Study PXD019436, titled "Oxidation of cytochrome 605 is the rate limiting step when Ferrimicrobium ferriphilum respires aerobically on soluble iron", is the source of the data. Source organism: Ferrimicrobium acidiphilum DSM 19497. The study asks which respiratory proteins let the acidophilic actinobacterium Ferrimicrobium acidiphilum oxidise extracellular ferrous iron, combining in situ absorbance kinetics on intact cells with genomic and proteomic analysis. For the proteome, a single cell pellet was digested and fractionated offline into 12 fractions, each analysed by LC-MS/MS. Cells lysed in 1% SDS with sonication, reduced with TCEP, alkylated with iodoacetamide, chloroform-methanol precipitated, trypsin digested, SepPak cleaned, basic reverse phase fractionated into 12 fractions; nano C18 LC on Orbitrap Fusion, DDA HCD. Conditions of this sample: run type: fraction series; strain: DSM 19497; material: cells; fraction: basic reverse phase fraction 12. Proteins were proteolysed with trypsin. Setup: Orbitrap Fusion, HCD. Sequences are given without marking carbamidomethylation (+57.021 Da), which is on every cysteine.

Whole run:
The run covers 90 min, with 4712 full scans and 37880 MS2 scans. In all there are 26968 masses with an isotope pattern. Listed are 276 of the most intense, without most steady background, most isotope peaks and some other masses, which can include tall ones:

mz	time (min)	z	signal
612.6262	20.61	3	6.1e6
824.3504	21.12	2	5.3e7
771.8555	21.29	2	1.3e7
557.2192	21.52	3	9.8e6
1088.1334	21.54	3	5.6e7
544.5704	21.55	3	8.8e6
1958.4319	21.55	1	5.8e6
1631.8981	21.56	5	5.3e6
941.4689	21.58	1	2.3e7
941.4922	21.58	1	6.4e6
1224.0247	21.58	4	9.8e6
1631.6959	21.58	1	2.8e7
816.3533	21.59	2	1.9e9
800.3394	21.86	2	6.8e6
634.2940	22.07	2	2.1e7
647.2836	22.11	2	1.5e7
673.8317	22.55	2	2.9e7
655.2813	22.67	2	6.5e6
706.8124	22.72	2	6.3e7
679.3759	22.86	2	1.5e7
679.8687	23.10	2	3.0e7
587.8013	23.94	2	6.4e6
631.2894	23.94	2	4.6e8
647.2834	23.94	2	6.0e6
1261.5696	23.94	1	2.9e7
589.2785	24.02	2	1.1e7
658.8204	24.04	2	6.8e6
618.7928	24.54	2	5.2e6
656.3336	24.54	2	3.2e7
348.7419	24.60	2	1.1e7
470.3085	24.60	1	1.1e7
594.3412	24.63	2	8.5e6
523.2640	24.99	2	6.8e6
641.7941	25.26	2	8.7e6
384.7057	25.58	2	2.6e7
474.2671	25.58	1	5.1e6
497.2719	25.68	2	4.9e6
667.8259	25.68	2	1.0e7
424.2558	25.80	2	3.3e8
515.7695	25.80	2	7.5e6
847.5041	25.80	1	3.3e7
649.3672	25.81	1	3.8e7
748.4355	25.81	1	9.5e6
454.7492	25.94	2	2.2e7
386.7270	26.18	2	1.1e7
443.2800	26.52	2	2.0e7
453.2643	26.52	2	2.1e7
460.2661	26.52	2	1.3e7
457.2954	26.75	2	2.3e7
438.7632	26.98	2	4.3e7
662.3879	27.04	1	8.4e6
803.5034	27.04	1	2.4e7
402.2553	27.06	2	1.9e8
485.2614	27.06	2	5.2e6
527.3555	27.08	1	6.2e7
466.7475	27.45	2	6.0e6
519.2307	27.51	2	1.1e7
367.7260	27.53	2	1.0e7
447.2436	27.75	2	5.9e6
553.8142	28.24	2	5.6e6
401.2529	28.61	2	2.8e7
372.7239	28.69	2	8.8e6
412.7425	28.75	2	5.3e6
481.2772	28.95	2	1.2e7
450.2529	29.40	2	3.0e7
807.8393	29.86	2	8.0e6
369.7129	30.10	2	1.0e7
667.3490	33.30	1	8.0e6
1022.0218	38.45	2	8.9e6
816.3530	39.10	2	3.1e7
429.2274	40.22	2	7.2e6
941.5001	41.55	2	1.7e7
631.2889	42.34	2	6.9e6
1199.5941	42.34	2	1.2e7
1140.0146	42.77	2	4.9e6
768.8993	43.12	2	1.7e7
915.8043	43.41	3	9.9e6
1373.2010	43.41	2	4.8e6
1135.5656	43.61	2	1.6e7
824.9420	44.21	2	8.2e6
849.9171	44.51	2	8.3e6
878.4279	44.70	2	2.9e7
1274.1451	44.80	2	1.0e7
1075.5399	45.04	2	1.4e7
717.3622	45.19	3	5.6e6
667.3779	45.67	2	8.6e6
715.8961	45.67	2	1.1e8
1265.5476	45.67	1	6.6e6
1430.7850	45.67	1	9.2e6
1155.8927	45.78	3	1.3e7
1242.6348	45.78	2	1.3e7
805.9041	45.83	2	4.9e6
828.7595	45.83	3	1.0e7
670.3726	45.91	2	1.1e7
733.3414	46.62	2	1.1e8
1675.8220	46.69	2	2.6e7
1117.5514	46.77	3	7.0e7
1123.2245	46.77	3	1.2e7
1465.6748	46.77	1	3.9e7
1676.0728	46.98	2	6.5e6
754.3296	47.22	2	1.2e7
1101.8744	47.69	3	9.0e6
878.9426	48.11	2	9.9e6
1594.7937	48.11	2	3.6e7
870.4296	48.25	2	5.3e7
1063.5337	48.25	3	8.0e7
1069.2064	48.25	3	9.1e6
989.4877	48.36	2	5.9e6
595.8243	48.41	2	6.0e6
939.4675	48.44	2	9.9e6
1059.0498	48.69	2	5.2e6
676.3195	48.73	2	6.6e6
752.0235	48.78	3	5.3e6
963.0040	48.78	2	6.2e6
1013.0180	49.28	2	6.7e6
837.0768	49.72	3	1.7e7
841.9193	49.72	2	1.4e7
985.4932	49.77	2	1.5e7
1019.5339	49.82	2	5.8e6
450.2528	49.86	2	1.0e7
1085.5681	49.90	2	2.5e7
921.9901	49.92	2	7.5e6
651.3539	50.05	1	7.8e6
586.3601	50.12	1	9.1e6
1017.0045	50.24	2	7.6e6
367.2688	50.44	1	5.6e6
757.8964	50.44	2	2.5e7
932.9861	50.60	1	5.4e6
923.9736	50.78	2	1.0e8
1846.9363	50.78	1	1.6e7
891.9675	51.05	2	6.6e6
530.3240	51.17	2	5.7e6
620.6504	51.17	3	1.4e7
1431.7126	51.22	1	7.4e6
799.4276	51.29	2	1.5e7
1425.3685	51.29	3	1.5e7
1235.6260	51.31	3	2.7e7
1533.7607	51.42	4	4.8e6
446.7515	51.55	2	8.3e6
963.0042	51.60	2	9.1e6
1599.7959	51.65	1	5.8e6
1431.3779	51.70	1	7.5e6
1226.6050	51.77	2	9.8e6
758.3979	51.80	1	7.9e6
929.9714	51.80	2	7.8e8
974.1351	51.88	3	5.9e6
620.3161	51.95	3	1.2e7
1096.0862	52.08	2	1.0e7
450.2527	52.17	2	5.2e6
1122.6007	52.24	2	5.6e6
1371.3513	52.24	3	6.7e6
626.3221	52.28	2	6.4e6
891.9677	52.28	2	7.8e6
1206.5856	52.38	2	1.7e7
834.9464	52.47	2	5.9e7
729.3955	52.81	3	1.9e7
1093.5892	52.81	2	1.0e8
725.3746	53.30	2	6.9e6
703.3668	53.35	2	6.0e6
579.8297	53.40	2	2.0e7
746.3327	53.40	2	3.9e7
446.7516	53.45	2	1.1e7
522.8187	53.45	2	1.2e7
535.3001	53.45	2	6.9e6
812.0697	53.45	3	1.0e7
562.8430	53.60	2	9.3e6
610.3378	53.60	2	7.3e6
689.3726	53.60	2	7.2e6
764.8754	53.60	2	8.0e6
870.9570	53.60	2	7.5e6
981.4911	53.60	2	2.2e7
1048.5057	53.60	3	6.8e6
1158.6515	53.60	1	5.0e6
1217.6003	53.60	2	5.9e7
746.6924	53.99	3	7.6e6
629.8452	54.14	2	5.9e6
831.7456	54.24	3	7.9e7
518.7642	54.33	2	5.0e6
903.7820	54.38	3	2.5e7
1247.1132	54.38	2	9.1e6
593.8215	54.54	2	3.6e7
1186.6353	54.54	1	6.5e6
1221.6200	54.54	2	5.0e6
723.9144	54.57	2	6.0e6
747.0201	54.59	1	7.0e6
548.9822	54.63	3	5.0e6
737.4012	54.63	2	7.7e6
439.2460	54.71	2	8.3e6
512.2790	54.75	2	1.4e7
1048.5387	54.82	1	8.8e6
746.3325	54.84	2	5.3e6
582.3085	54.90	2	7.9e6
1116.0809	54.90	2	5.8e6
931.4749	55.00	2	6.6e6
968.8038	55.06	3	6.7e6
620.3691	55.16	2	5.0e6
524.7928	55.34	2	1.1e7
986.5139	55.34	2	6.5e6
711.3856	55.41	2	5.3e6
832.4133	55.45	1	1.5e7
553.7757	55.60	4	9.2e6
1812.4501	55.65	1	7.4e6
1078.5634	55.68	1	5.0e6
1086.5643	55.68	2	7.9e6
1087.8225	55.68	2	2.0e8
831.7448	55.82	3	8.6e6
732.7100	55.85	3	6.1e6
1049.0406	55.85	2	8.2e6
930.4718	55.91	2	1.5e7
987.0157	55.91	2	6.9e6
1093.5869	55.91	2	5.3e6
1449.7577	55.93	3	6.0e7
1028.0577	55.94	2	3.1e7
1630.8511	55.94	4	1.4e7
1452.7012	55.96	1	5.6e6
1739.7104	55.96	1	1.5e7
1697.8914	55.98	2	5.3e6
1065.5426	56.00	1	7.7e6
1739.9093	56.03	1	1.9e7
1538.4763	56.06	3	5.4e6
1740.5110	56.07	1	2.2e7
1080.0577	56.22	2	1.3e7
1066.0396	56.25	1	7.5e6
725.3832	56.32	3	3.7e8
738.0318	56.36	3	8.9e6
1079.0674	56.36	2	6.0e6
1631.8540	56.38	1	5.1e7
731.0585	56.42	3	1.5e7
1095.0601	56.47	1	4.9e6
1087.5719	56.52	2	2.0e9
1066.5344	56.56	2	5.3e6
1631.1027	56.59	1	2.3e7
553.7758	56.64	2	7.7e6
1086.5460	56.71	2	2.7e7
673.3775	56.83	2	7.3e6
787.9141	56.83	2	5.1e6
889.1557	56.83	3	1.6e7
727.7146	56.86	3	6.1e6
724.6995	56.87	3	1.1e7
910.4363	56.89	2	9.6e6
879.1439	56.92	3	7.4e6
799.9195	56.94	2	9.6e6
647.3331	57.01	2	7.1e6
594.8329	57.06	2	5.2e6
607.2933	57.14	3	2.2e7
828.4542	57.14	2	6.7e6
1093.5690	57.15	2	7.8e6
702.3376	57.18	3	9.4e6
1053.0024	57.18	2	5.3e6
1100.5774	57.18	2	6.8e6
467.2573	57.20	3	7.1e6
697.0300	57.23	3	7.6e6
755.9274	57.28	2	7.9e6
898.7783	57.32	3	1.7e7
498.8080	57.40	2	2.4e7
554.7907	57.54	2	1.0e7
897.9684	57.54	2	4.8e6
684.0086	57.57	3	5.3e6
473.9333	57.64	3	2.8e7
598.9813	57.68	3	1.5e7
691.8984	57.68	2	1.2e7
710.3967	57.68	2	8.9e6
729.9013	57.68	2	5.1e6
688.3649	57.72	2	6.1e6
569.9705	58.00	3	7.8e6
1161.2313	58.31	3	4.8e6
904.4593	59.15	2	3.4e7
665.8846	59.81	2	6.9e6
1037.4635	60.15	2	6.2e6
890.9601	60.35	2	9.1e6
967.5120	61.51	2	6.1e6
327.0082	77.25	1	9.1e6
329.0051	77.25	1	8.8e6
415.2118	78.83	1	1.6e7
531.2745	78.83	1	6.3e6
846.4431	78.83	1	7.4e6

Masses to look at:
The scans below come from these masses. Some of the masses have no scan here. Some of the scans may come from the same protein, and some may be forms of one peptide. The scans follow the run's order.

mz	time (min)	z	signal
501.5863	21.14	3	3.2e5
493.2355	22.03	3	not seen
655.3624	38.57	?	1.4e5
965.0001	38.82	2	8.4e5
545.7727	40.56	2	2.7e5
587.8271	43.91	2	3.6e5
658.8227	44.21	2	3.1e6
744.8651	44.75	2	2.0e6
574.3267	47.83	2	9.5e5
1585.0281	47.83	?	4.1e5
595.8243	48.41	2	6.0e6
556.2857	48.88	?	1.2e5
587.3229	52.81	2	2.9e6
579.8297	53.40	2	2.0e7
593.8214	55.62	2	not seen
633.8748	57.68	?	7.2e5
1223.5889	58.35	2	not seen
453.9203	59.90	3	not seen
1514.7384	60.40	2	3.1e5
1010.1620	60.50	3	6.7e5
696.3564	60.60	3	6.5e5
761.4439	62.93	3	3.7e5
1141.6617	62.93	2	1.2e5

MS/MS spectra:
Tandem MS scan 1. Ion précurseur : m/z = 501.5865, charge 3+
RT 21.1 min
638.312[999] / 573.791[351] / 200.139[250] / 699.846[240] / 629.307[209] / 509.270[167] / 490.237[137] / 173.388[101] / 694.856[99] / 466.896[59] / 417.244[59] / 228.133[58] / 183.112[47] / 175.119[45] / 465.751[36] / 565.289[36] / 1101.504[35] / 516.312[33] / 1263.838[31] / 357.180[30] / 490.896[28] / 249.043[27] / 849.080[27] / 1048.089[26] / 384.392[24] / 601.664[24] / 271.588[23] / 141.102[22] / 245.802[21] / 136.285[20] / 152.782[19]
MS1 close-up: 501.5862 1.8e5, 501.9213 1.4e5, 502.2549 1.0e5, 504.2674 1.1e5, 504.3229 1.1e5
Ranking:
1. NLEESRQ[+0.9840]Q[+0.9840]VIER (confidence 99%)
Labelled peaks:
ion	m/z
y1	175.119
y3	417.244
y4	516.312
y7^2	465.751
y8^2	509.270
y9^2	573.791
y10^2	638.312
y11^2	694.856
b2	228.133
b3	357.180
y10-H2O^2	629.307
a2	200.139

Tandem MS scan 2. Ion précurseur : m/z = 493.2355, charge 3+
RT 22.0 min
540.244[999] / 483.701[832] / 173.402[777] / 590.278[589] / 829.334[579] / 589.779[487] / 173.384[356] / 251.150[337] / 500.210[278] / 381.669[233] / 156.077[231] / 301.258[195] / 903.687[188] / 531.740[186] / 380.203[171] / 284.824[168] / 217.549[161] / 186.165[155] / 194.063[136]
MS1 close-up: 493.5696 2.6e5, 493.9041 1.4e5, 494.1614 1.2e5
Ranking:
1. EGIVLHEAESQEH (confidence 99%)
Labelled peaks:
ion	m/z
y1	156.077
y4	500.210
y7	829.334
y8^2	483.701
y9^2	540.244
y10^2	589.779
internal-LH	251.150
y10^2 iso1	590.278

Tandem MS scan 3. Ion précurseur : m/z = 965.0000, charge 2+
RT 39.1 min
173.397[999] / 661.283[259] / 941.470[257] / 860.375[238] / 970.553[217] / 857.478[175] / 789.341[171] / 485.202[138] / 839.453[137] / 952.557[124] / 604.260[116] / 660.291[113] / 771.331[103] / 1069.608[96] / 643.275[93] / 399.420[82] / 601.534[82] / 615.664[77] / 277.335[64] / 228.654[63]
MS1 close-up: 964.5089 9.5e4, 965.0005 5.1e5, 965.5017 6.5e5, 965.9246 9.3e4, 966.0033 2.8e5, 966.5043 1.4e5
Ranking: no confident match

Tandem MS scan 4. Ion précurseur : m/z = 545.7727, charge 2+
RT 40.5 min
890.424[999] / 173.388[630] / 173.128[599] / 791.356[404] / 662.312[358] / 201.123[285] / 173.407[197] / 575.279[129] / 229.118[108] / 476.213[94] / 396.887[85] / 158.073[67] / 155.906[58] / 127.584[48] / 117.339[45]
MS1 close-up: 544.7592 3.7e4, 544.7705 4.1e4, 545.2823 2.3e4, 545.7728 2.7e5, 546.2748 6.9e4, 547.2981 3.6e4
Ranking:
1. TVVESVDADR (confidence 99%)
Labelled peaks:
ion	m/z
y4	476.213
y5	575.279
y6	662.312
y7	791.356
y8	890.424
b2	201.123
a2	173.128
internal-VE	229.118

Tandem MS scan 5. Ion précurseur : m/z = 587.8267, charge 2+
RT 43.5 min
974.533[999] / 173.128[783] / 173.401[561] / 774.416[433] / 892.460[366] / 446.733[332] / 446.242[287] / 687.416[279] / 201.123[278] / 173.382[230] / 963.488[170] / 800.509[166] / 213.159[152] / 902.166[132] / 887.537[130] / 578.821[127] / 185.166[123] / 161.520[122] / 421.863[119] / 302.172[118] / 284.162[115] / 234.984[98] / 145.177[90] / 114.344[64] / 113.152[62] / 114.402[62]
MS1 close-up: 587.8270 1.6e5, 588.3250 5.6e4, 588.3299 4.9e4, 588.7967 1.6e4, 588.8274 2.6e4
Ranking:
1. TVTVTLNPW[+15.9949]K (confidence 35%)
2. TVTVTLNP[+15.9949]WK (confidence 5%)
Same sequence; the site is what is uncertain.
Labelled peaks under the best match:
ion	m/z
y3	446.242
y6	774.416
y8	974.533
b2	201.123
b3	302.172
b3-H2O	284.162
a2	173.128
parent-H2O^2	578.821

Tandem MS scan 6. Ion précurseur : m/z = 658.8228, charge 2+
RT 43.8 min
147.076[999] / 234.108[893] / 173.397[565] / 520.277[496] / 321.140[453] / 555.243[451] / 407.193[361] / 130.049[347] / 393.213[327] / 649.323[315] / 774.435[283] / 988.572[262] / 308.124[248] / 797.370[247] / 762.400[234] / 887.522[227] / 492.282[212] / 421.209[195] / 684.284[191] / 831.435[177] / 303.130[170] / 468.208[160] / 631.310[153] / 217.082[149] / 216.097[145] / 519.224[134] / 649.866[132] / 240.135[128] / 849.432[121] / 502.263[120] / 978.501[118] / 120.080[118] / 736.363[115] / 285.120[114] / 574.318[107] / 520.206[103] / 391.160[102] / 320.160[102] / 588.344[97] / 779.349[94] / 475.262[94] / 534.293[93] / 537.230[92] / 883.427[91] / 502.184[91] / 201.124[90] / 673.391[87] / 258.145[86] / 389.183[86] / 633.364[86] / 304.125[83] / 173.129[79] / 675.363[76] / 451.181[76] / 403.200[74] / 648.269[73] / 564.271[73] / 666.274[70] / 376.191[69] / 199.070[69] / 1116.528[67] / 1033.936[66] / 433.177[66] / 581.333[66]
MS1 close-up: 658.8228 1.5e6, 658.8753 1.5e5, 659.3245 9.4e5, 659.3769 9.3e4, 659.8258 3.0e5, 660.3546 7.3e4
Ranking:
1. LSGYVLESFSSQ (confidence 99%)
Labelled peaks:
ion	m/z
y1	147.076
y2	234.108
y3	321.140
y4	468.208
y5	555.243
y6	684.284
y7	797.370
y10	1116.528
b2	201.124
b3	258.145
b4	421.209
b5	520.277
b6	633.364
b7	762.400
b8	849.432
y1-NH3	130.049
y2-H2O	216.097
y2-NH3	217.082
y3-H2O	303.130
y4-NH3	451.181
y5-H2O	537.230
y6-H2O	666.274
y7-H2O	779.349
b3-H2O	240.135
b4-H2O	403.200
b5-H2O	502.263
b8-H2O	831.435
b9-H2O	978.501
a2	173.129
a4	393.213
a5	492.282
internal-SGY	308.124
internal-GYV	320.160
internal-SGYV	407.193
imm. F	120.080

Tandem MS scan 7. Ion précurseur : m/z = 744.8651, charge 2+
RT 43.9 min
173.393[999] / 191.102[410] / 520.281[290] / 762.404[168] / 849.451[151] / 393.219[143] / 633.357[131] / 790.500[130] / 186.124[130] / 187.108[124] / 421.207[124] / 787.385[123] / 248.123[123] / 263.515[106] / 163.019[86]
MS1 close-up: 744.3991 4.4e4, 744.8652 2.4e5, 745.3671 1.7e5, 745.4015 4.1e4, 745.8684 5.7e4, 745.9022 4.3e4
Compared with scan 6, the neutral mass is about 172.08 Da heavier. Shared peaks include scan 6's b4, b5, b6, b7 and b8.
Ranking:
1. LSGYVLESFSSQTA (confidence 90%)
Labelled peaks:
ion	m/z
y2	191.102
b4	421.207
b5	520.281
b6	633.357
b7	762.404
b8	849.451

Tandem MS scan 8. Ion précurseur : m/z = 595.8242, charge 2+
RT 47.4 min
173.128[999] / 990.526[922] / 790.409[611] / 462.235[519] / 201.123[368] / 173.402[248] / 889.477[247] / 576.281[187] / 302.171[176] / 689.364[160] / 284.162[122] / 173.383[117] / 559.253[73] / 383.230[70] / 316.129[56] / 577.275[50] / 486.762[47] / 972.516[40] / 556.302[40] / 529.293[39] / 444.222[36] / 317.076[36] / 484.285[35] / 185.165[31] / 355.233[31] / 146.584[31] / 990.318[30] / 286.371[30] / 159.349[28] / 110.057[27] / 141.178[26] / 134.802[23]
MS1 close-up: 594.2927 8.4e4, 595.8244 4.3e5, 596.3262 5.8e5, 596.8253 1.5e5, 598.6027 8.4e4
Ranking:
1. TVTVTLNPW[+31.9898]K (confidence 90%)
Labelled peaks:
ion	m/z
y3	462.235
y4	576.281
y5	689.364
y6	790.409
y7	889.477
y8	990.526
b2	201.123
b3	302.171
y3-H2O	444.222
y4-NH3	559.253
y8-H2O	972.516
y8-H2O^2	486.762
b3-H2O	284.162
b4-H2O	383.230
a2	173.128
internal-PW[+31.9898]	316.129

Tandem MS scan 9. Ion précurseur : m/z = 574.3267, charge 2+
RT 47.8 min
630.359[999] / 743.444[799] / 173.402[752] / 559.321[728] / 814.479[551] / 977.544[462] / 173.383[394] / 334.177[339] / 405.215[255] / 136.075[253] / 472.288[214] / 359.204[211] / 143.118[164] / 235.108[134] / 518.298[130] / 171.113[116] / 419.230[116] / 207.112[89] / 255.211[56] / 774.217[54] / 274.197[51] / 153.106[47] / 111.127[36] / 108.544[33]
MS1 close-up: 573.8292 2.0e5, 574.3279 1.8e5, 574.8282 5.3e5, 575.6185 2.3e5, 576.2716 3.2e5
Ranking:
1. AVYALASLPSR (confidence 99%)
Labelled peaks:
ion	m/z
y3	359.204
y4	472.288
y5	559.321
y6	630.359
y7	743.444
y8	814.479
y9	977.544
b2	171.113
b3	334.177
b4	405.215
b5	518.298
a2	143.118
internal-YA-CO	207.112
internal-YA	235.108
internal-YALA	419.230
imm. Y	136.075

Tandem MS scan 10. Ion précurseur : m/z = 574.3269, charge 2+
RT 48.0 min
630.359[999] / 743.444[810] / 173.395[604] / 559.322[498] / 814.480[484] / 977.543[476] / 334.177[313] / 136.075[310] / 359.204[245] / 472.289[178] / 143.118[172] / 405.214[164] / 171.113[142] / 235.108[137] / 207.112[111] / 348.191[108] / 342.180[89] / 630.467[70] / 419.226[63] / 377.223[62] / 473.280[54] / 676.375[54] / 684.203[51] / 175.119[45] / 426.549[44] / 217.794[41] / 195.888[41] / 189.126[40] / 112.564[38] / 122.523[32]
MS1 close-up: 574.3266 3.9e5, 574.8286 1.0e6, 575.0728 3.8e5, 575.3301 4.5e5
The same precursor as scan 9 and at about the same time. The peaks in common include that scan's b4, y3, y4, y5, y6, y7, y8 and y9.
Ranking:
1. AVYALASLPSR (confidence 99%)
Labelled peaks:
ion	m/z
y1	175.119
y3	359.204
y4	472.289
y5	559.322
y6	630.359
y7	743.444
y8	814.480
y9	977.543
b2	171.113
b3	334.177
b4	405.214
b7	676.375
y3-NH3	342.180
a2	143.118
internal-YA-CO	207.112
internal-YA	235.108
internal-YAL	348.191
imm. Y	136.075

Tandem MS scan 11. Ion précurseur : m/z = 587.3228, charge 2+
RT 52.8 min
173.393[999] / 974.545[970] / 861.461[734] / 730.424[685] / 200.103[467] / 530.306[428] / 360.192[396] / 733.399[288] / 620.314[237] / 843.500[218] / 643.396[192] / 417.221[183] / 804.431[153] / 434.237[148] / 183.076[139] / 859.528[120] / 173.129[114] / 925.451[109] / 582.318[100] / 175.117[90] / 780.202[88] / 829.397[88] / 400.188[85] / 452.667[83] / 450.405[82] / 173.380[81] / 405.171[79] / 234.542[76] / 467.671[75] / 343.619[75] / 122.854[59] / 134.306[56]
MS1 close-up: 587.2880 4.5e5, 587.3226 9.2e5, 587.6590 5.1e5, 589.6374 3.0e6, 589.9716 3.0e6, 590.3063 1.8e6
Ranking:
1. AQLGALWTASR (confidence 99%)
Labelled peaks:
ion	m/z
y1	175.117
y4	434.237
y5	620.314
y6	733.399
y7	804.431
y8	861.461
y9	974.545
b2	200.103
b2-NH3	183.076

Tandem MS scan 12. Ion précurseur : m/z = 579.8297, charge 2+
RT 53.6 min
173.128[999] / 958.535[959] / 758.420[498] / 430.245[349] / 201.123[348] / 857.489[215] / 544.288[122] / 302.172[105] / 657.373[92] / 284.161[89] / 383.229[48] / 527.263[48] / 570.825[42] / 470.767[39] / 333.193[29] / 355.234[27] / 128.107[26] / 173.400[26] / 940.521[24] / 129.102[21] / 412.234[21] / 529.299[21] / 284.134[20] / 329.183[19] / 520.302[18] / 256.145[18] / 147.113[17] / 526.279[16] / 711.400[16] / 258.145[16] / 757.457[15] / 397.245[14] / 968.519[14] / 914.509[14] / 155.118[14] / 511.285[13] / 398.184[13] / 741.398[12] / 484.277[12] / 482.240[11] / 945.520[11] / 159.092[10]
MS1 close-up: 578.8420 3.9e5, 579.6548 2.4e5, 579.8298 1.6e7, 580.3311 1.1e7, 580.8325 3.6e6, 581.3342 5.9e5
Compared with scan 8, this peptide measures about 31.99 Da lighter. Recurring here: that scan's b2 and b3. Moved by the same mass: that scan's y3 to 430.245, y4 to 544.288, y5 to 657.373, y6 to 758.420, y7 to 857.489.
Ranking:
1. TVTVTLNPWK (confidence 99%)
Labelled peaks:
ion	m/z
y1	147.113
y2	333.193
y3	430.245
y4	544.288
y5	657.373
y6	758.420
y7	857.489
y8	958.535
b2	201.123
b3	302.172
y1-H2O	129.102
y3-H2O	412.234
y4-H2O	526.279
y4-NH3	527.263
y6-NH3	741.398
y8-H2O	940.521
y8-H2O^2	470.767
y9-H2O^2	520.302
b3-H2O	284.161
b4-H2O	383.229
b5-H2O	484.277
b7-H2O	711.400
a2	173.128
parent-H2O^2	570.825
internal-TLN	329.183
internal-NPW	398.184
imm. W	159.092

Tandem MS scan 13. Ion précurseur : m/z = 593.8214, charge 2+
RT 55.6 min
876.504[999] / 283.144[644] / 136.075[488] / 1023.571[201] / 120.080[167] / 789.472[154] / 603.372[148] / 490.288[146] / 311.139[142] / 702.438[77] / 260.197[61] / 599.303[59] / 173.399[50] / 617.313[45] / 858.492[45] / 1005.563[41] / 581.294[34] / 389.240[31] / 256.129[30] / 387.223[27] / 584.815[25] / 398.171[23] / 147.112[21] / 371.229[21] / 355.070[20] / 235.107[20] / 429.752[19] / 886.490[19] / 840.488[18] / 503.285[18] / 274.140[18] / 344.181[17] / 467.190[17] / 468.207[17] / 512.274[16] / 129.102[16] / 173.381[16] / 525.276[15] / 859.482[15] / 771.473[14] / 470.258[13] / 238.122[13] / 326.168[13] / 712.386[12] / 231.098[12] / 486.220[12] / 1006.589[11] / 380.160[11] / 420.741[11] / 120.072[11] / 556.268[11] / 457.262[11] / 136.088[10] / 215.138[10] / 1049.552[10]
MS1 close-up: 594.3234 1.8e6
Ranking:
1. YFSSVITELK (confidence 99%)
Labelled peaks:
ion	m/z
y1	147.112
y2	260.197
y3	389.240
y4	490.288
y5	603.372
y6	702.438
y7	789.472
y8	876.504
y9	1023.571
b2	311.139
b3	398.171
y1-H2O	129.102
y3-H2O	371.229
y8-H2O	858.492
y8-NH3	859.482
y8-H2O^2	429.752
y9-H2O	1005.563
y9-H2O^2	503.285
b3-H2O	380.160
b4-H2O	467.190
a2	283.144
parent-H2O^2	584.815
internal-IT	215.138
internal-TE	231.098
internal-FS	235.107
internal-SSV-H2O	256.129
internal-SSV	274.140
internal-ITE	344.181
internal-SSVI	387.223
internal-ITEL	457.262
imm. F	120.080
imm. Y	136.075

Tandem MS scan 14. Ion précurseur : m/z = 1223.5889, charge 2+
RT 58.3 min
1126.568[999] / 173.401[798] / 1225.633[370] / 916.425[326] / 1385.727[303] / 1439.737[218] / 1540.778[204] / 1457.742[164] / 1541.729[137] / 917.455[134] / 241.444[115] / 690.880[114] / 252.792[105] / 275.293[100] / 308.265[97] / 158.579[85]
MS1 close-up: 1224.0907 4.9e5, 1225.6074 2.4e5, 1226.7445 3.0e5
Ranking:
1. WFTDNELTDVVPLPQQSWDR (confidence 90%)
Labelled peaks:
ion	m/z
y7	916.425
y9	1126.568
y10	1225.633
y12	1439.737
y13	1540.778

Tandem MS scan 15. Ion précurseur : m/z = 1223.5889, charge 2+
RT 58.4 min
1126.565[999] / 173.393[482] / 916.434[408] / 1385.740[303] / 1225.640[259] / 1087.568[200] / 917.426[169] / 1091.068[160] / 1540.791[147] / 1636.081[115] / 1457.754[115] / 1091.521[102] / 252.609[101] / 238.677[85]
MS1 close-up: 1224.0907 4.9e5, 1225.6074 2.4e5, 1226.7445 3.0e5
The same precursor as scan 14 and at about the same time. Shared peaks include that scan's y7, y9, y10 and y13.
Ranking:
1. WFTDNELTDVVPLPQQSWDR (confidence 60%)
Labelled peaks:
ion	m/z
y7	916.434
y9	1126.565
y10	1225.640
y13	1540.791

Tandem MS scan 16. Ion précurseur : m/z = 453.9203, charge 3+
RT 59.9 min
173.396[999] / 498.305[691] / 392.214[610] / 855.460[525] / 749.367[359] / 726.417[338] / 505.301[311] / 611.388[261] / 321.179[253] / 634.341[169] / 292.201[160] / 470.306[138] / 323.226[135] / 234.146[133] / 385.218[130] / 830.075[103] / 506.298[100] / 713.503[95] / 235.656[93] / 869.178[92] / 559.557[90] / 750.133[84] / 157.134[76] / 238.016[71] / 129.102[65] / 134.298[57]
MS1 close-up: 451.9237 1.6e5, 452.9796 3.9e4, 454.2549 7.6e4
Ranking:
1. LRDLLDELASSK (confidence 99%)
Labelled peaks:
ion	m/z
y2	234.146
y3	321.179
y4	392.214
y5	505.301
y6	634.341
y7	749.367
b3	385.218
b4	498.305
b5	611.388
b6	726.417
b7	855.460
y1-H2O	129.102

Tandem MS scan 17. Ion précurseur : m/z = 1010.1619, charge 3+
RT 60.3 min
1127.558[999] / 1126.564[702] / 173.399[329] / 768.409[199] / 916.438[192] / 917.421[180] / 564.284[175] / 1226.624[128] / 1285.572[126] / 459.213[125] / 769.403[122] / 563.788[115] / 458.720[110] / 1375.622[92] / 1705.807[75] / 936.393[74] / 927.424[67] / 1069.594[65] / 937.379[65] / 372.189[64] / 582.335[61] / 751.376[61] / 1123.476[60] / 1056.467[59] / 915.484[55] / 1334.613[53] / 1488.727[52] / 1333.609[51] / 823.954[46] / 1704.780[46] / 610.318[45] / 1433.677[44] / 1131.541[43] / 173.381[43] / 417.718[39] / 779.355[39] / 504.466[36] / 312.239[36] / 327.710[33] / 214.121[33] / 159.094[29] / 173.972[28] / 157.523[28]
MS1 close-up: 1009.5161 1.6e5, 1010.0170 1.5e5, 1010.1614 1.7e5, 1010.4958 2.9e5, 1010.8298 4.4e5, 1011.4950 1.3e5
Ranking:
1. SAVNPLWFTDN[+0.9840]ELTDVVPLPQQSWDR (confidence 30%)
2. SAVNPLWFTDNELTDVVPLPQQ[+0.9840]SWDR (confidence 25%)
3. SAVNPLWFTDNELTDVVPLPQ[+0.9840]QSWDR (confidence 25%)
Same sequence; the site is what is uncertain.
Labelled peaks under the best match:
ion	m/z
y7	916.438
y7^2	458.720
y9	1126.564
y9^2	563.788
b4	372.189
b6	582.335
b7	768.409
b8	915.484
b10	1131.541
b12	1375.622
b13	1488.727
b15	1704.780
b7-NH3	751.376
internal-N[+0.9840]ELT	459.213
imm. W	159.094

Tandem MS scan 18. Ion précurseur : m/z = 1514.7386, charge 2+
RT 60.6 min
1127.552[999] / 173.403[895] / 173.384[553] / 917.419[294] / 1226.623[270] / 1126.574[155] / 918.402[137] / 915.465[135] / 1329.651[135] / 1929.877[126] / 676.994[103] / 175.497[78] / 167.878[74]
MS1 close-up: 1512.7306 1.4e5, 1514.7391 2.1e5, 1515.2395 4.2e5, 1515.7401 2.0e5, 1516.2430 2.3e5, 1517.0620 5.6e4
Ranking:
1. SAVNPLWFTDNELTDVVPLPQ[+0.9840]QSWDR (confidence 30%)
2. SAVNPLWFTDNELTDVVPLPQQ[+0.9840]SWDR (confidence 25%)
Same sequence; the site is what is uncertain.
Labelled peaks under the best match:
ion	m/z
y7	917.419
y9	1127.552
y10	1226.623
b8	915.465

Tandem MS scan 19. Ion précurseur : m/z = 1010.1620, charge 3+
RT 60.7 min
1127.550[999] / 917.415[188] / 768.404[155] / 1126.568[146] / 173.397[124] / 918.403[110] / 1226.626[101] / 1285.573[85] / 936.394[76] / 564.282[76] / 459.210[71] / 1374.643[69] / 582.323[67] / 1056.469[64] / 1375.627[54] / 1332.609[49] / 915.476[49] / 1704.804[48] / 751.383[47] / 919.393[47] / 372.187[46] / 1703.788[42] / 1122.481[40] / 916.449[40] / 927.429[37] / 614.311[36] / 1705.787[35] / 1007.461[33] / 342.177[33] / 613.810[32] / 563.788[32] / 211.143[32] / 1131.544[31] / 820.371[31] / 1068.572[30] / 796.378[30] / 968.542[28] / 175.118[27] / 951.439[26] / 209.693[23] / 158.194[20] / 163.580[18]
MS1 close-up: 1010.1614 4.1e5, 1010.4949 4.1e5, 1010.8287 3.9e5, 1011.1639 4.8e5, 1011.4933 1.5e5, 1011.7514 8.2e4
Ranking:
1. SAVNPLWFTDNELTDVVPLPQQ[+0.9840]SWDR (confidence 45%)
2. SAVNPLWFTDNELTDVVPLPQ[+0.9840]QSWDR (confidence 40%)
Same sequence; the site is what is uncertain.
Labelled peaks under the best match:
ion	m/z
y1	175.118
y6	820.371
y7	917.415
y7^2	459.210
y9	1127.550
y9^2	564.282
y10	1226.626
y10^2	613.810
b4	372.187
b6	582.323
b7	768.404
b8	915.476
b10	1131.544
b12	1374.643
b15	1703.788
b7-NH3	751.383
internal-PL	211.143
y10^2 iso1	614.311
b15 iso1	1704.804

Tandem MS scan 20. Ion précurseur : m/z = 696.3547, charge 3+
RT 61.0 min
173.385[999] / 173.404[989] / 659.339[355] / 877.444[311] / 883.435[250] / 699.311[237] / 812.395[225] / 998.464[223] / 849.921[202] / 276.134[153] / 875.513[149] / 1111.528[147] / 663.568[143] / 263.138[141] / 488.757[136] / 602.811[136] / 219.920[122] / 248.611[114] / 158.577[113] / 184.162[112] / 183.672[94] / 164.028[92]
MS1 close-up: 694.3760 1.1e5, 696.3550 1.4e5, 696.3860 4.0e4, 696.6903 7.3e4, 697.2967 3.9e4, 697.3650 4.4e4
Ranking:
1. THPEDVVVVLDALTYAGCK (confidence 90%)
Labelled peaks:
ion	m/z
y6	699.311
y7	812.395
y8	883.435
y9	998.464
y10	1111.528
b8	877.444
b9^2	488.757
b11^2	602.811

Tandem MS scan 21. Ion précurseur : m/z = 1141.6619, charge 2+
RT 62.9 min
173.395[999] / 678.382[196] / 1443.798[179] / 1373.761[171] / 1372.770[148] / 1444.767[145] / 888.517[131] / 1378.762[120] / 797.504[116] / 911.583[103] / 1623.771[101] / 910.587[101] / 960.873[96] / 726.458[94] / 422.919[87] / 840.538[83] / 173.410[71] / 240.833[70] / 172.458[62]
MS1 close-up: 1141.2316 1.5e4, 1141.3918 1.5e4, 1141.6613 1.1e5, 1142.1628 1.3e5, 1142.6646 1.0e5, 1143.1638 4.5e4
Ranking:
1. LIPLFAALALQDQPLPLYASK (confidence 90%)
Labelled peaks:
ion	m/z
y6	678.382
y8	888.517
y12	1372.770
y13	1443.798
b7	726.458
b9	910.587
b9 iso1	911.583

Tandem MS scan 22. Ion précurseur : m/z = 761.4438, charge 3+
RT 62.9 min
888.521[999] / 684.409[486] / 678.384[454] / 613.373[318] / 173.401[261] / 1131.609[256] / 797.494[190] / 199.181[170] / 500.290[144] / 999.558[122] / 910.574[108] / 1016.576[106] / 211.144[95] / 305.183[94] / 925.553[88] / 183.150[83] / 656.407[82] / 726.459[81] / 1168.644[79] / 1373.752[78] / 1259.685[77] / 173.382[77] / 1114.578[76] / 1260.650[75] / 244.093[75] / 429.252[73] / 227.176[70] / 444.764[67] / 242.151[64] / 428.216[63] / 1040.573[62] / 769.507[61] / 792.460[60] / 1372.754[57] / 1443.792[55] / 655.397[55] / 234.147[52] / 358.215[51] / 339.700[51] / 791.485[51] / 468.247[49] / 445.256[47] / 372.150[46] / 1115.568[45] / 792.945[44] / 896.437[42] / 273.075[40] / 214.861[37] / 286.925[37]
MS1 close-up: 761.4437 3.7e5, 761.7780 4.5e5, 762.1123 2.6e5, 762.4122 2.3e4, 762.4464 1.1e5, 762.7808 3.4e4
Same neutral mass as scan 21, in a different charge state and at about the same time. The peaks in common include scan 21's b7, b9, y6, y8, y12 and y13.
Ranking:
1. LIPLFAALALQDQPLPLYASK (confidence 99%)
Labelled peaks:
ion	m/z
y2	234.147
y3	305.183
y4	468.247
y6	678.384
y6^2	339.700
y8	888.521
y8^2	444.764
y9	1016.576
y10	1131.609
y12	1372.754
y13	1443.792
b2	227.176
b7	726.459
b9	910.574
y9-NH3	999.558
y10-NH3	1114.578
a2	199.181
internal-IP-CO	183.150
internal-IP	211.144
internal-LQ	242.151
internal-QD	244.093
internal-PLF	358.215
internal-QDQ	372.150
internal-ALQD	428.216
internal-PLFA	429.252
internal-PLFAA	500.290
internal-PLFAAL	613.373
y12 iso1	1373.752

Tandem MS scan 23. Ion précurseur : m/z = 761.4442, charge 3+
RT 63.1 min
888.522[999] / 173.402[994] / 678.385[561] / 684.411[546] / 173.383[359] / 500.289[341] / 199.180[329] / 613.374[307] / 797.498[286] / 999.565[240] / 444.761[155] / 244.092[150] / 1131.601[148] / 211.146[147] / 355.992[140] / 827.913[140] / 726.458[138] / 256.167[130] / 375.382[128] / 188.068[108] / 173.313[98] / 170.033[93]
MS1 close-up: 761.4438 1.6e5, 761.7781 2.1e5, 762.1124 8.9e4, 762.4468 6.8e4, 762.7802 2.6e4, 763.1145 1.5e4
The same precursor as scan 22 and at about the same time. The peaks in common include that scan's b7, y6, y8, y8^2 and y10.
Ranking:
1. LIPLFAALALQDQPLPLYASK (confidence 60%)
Labelled peaks:
ion	m/z
y6	678.385
y8	888.522
y8^2	444.761
y10	1131.601
b7	726.458
y9-NH3	999.565
a2	199.180
internal-IP	211.146
internal-QD	244.092
internal-AAL	256.167
internal-PLFAA	500.289
internal-PLFAAL	613.374

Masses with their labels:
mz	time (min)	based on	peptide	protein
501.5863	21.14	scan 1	NLEESRQ[+0.9840]Q[+0.9840]VIER	UPF0145 protein FEAC_18460 (A0A0D8FVT5)
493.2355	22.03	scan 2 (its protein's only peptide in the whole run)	EGIVLHEAESQEH	gppA (rests on one peptide)
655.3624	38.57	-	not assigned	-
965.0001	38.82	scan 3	not assigned	-
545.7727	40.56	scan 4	TVVESVDADR	ptpA2
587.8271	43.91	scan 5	TVTVTLNPW[+15.9949]K (only a guess)	Bacterial extracellular solute-binding protein (A0A0D8FX36), if the peptide is right
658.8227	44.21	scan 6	LSGYVLESFSSQ	Bacterial extracellular solute-binding protein (A0A0D8FX36)
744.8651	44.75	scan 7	LSGYVLESFSSQTA	Bacterial extracellular solute-binding protein (A0A0D8FX36)
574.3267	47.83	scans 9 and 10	AVYALASLPSR	rplJ
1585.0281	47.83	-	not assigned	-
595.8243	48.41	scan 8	TVTVTLNPW[+31.9898]K	Bacterial extracellular solute-binding protein (A0A0D8FX36)
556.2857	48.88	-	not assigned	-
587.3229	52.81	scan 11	AQLGALWTASR	Cytochrome aa3 subunit 3 (A0A0D8FRA8)
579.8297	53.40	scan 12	TVTVTLNPWK	Bacterial extracellular solute-binding protein (A0A0D8FX36)
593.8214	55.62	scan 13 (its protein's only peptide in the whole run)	YFSSVITELK	secE (rests on one peptide)
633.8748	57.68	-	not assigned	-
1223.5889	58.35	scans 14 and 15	WFTDNELTDVVPLPQQSWDR	Bacterial extracellular solute-binding protein (A0A0D8FX36)
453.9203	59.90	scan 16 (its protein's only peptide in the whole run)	LRDLLDELASSK	wbbL3 (rests on one peptide)
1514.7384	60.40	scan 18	SAVNPLWFTDNELTDVVPLPQ[+0.9840]QSWDR (only a guess)	Bacterial extracellular solute-binding protein (A0A0D8FX36), if the peptide is right
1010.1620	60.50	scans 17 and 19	SAVNPLWFTDNELTDVVPLPQQ[+0.9840]SWDR (site uncertain)	Bacterial extracellular solute-binding protein (A0A0D8FX36)
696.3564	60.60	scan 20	THPEDVVVVLDALTYAGCK	rffG1
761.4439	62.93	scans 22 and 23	LIPLFAALALQDQPLPLYASK	rffG1
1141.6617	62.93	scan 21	LIPLFAALALQDQPLPLYASK	rffG1

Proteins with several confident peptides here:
- Scans 6, 7, 8, 12, 14, 17 and 19: 5 peptides of Bacterial extracellular solute-binding protein (FEAC_02050, A0A0D8FX36). These scans cover residues 112-121, 176-201 and 276-289 of its 605 residues. Scans 5, 15 and 18 may belong here too.
- Scans 20, 21 and 22: 2 peptides of dTDP-glucose 4,6-dehydratase (rffG1, A0A0D8FY04). These scans cover residues 23-41 and 191-211 of its 337 residues. Scan 23 may belong here too.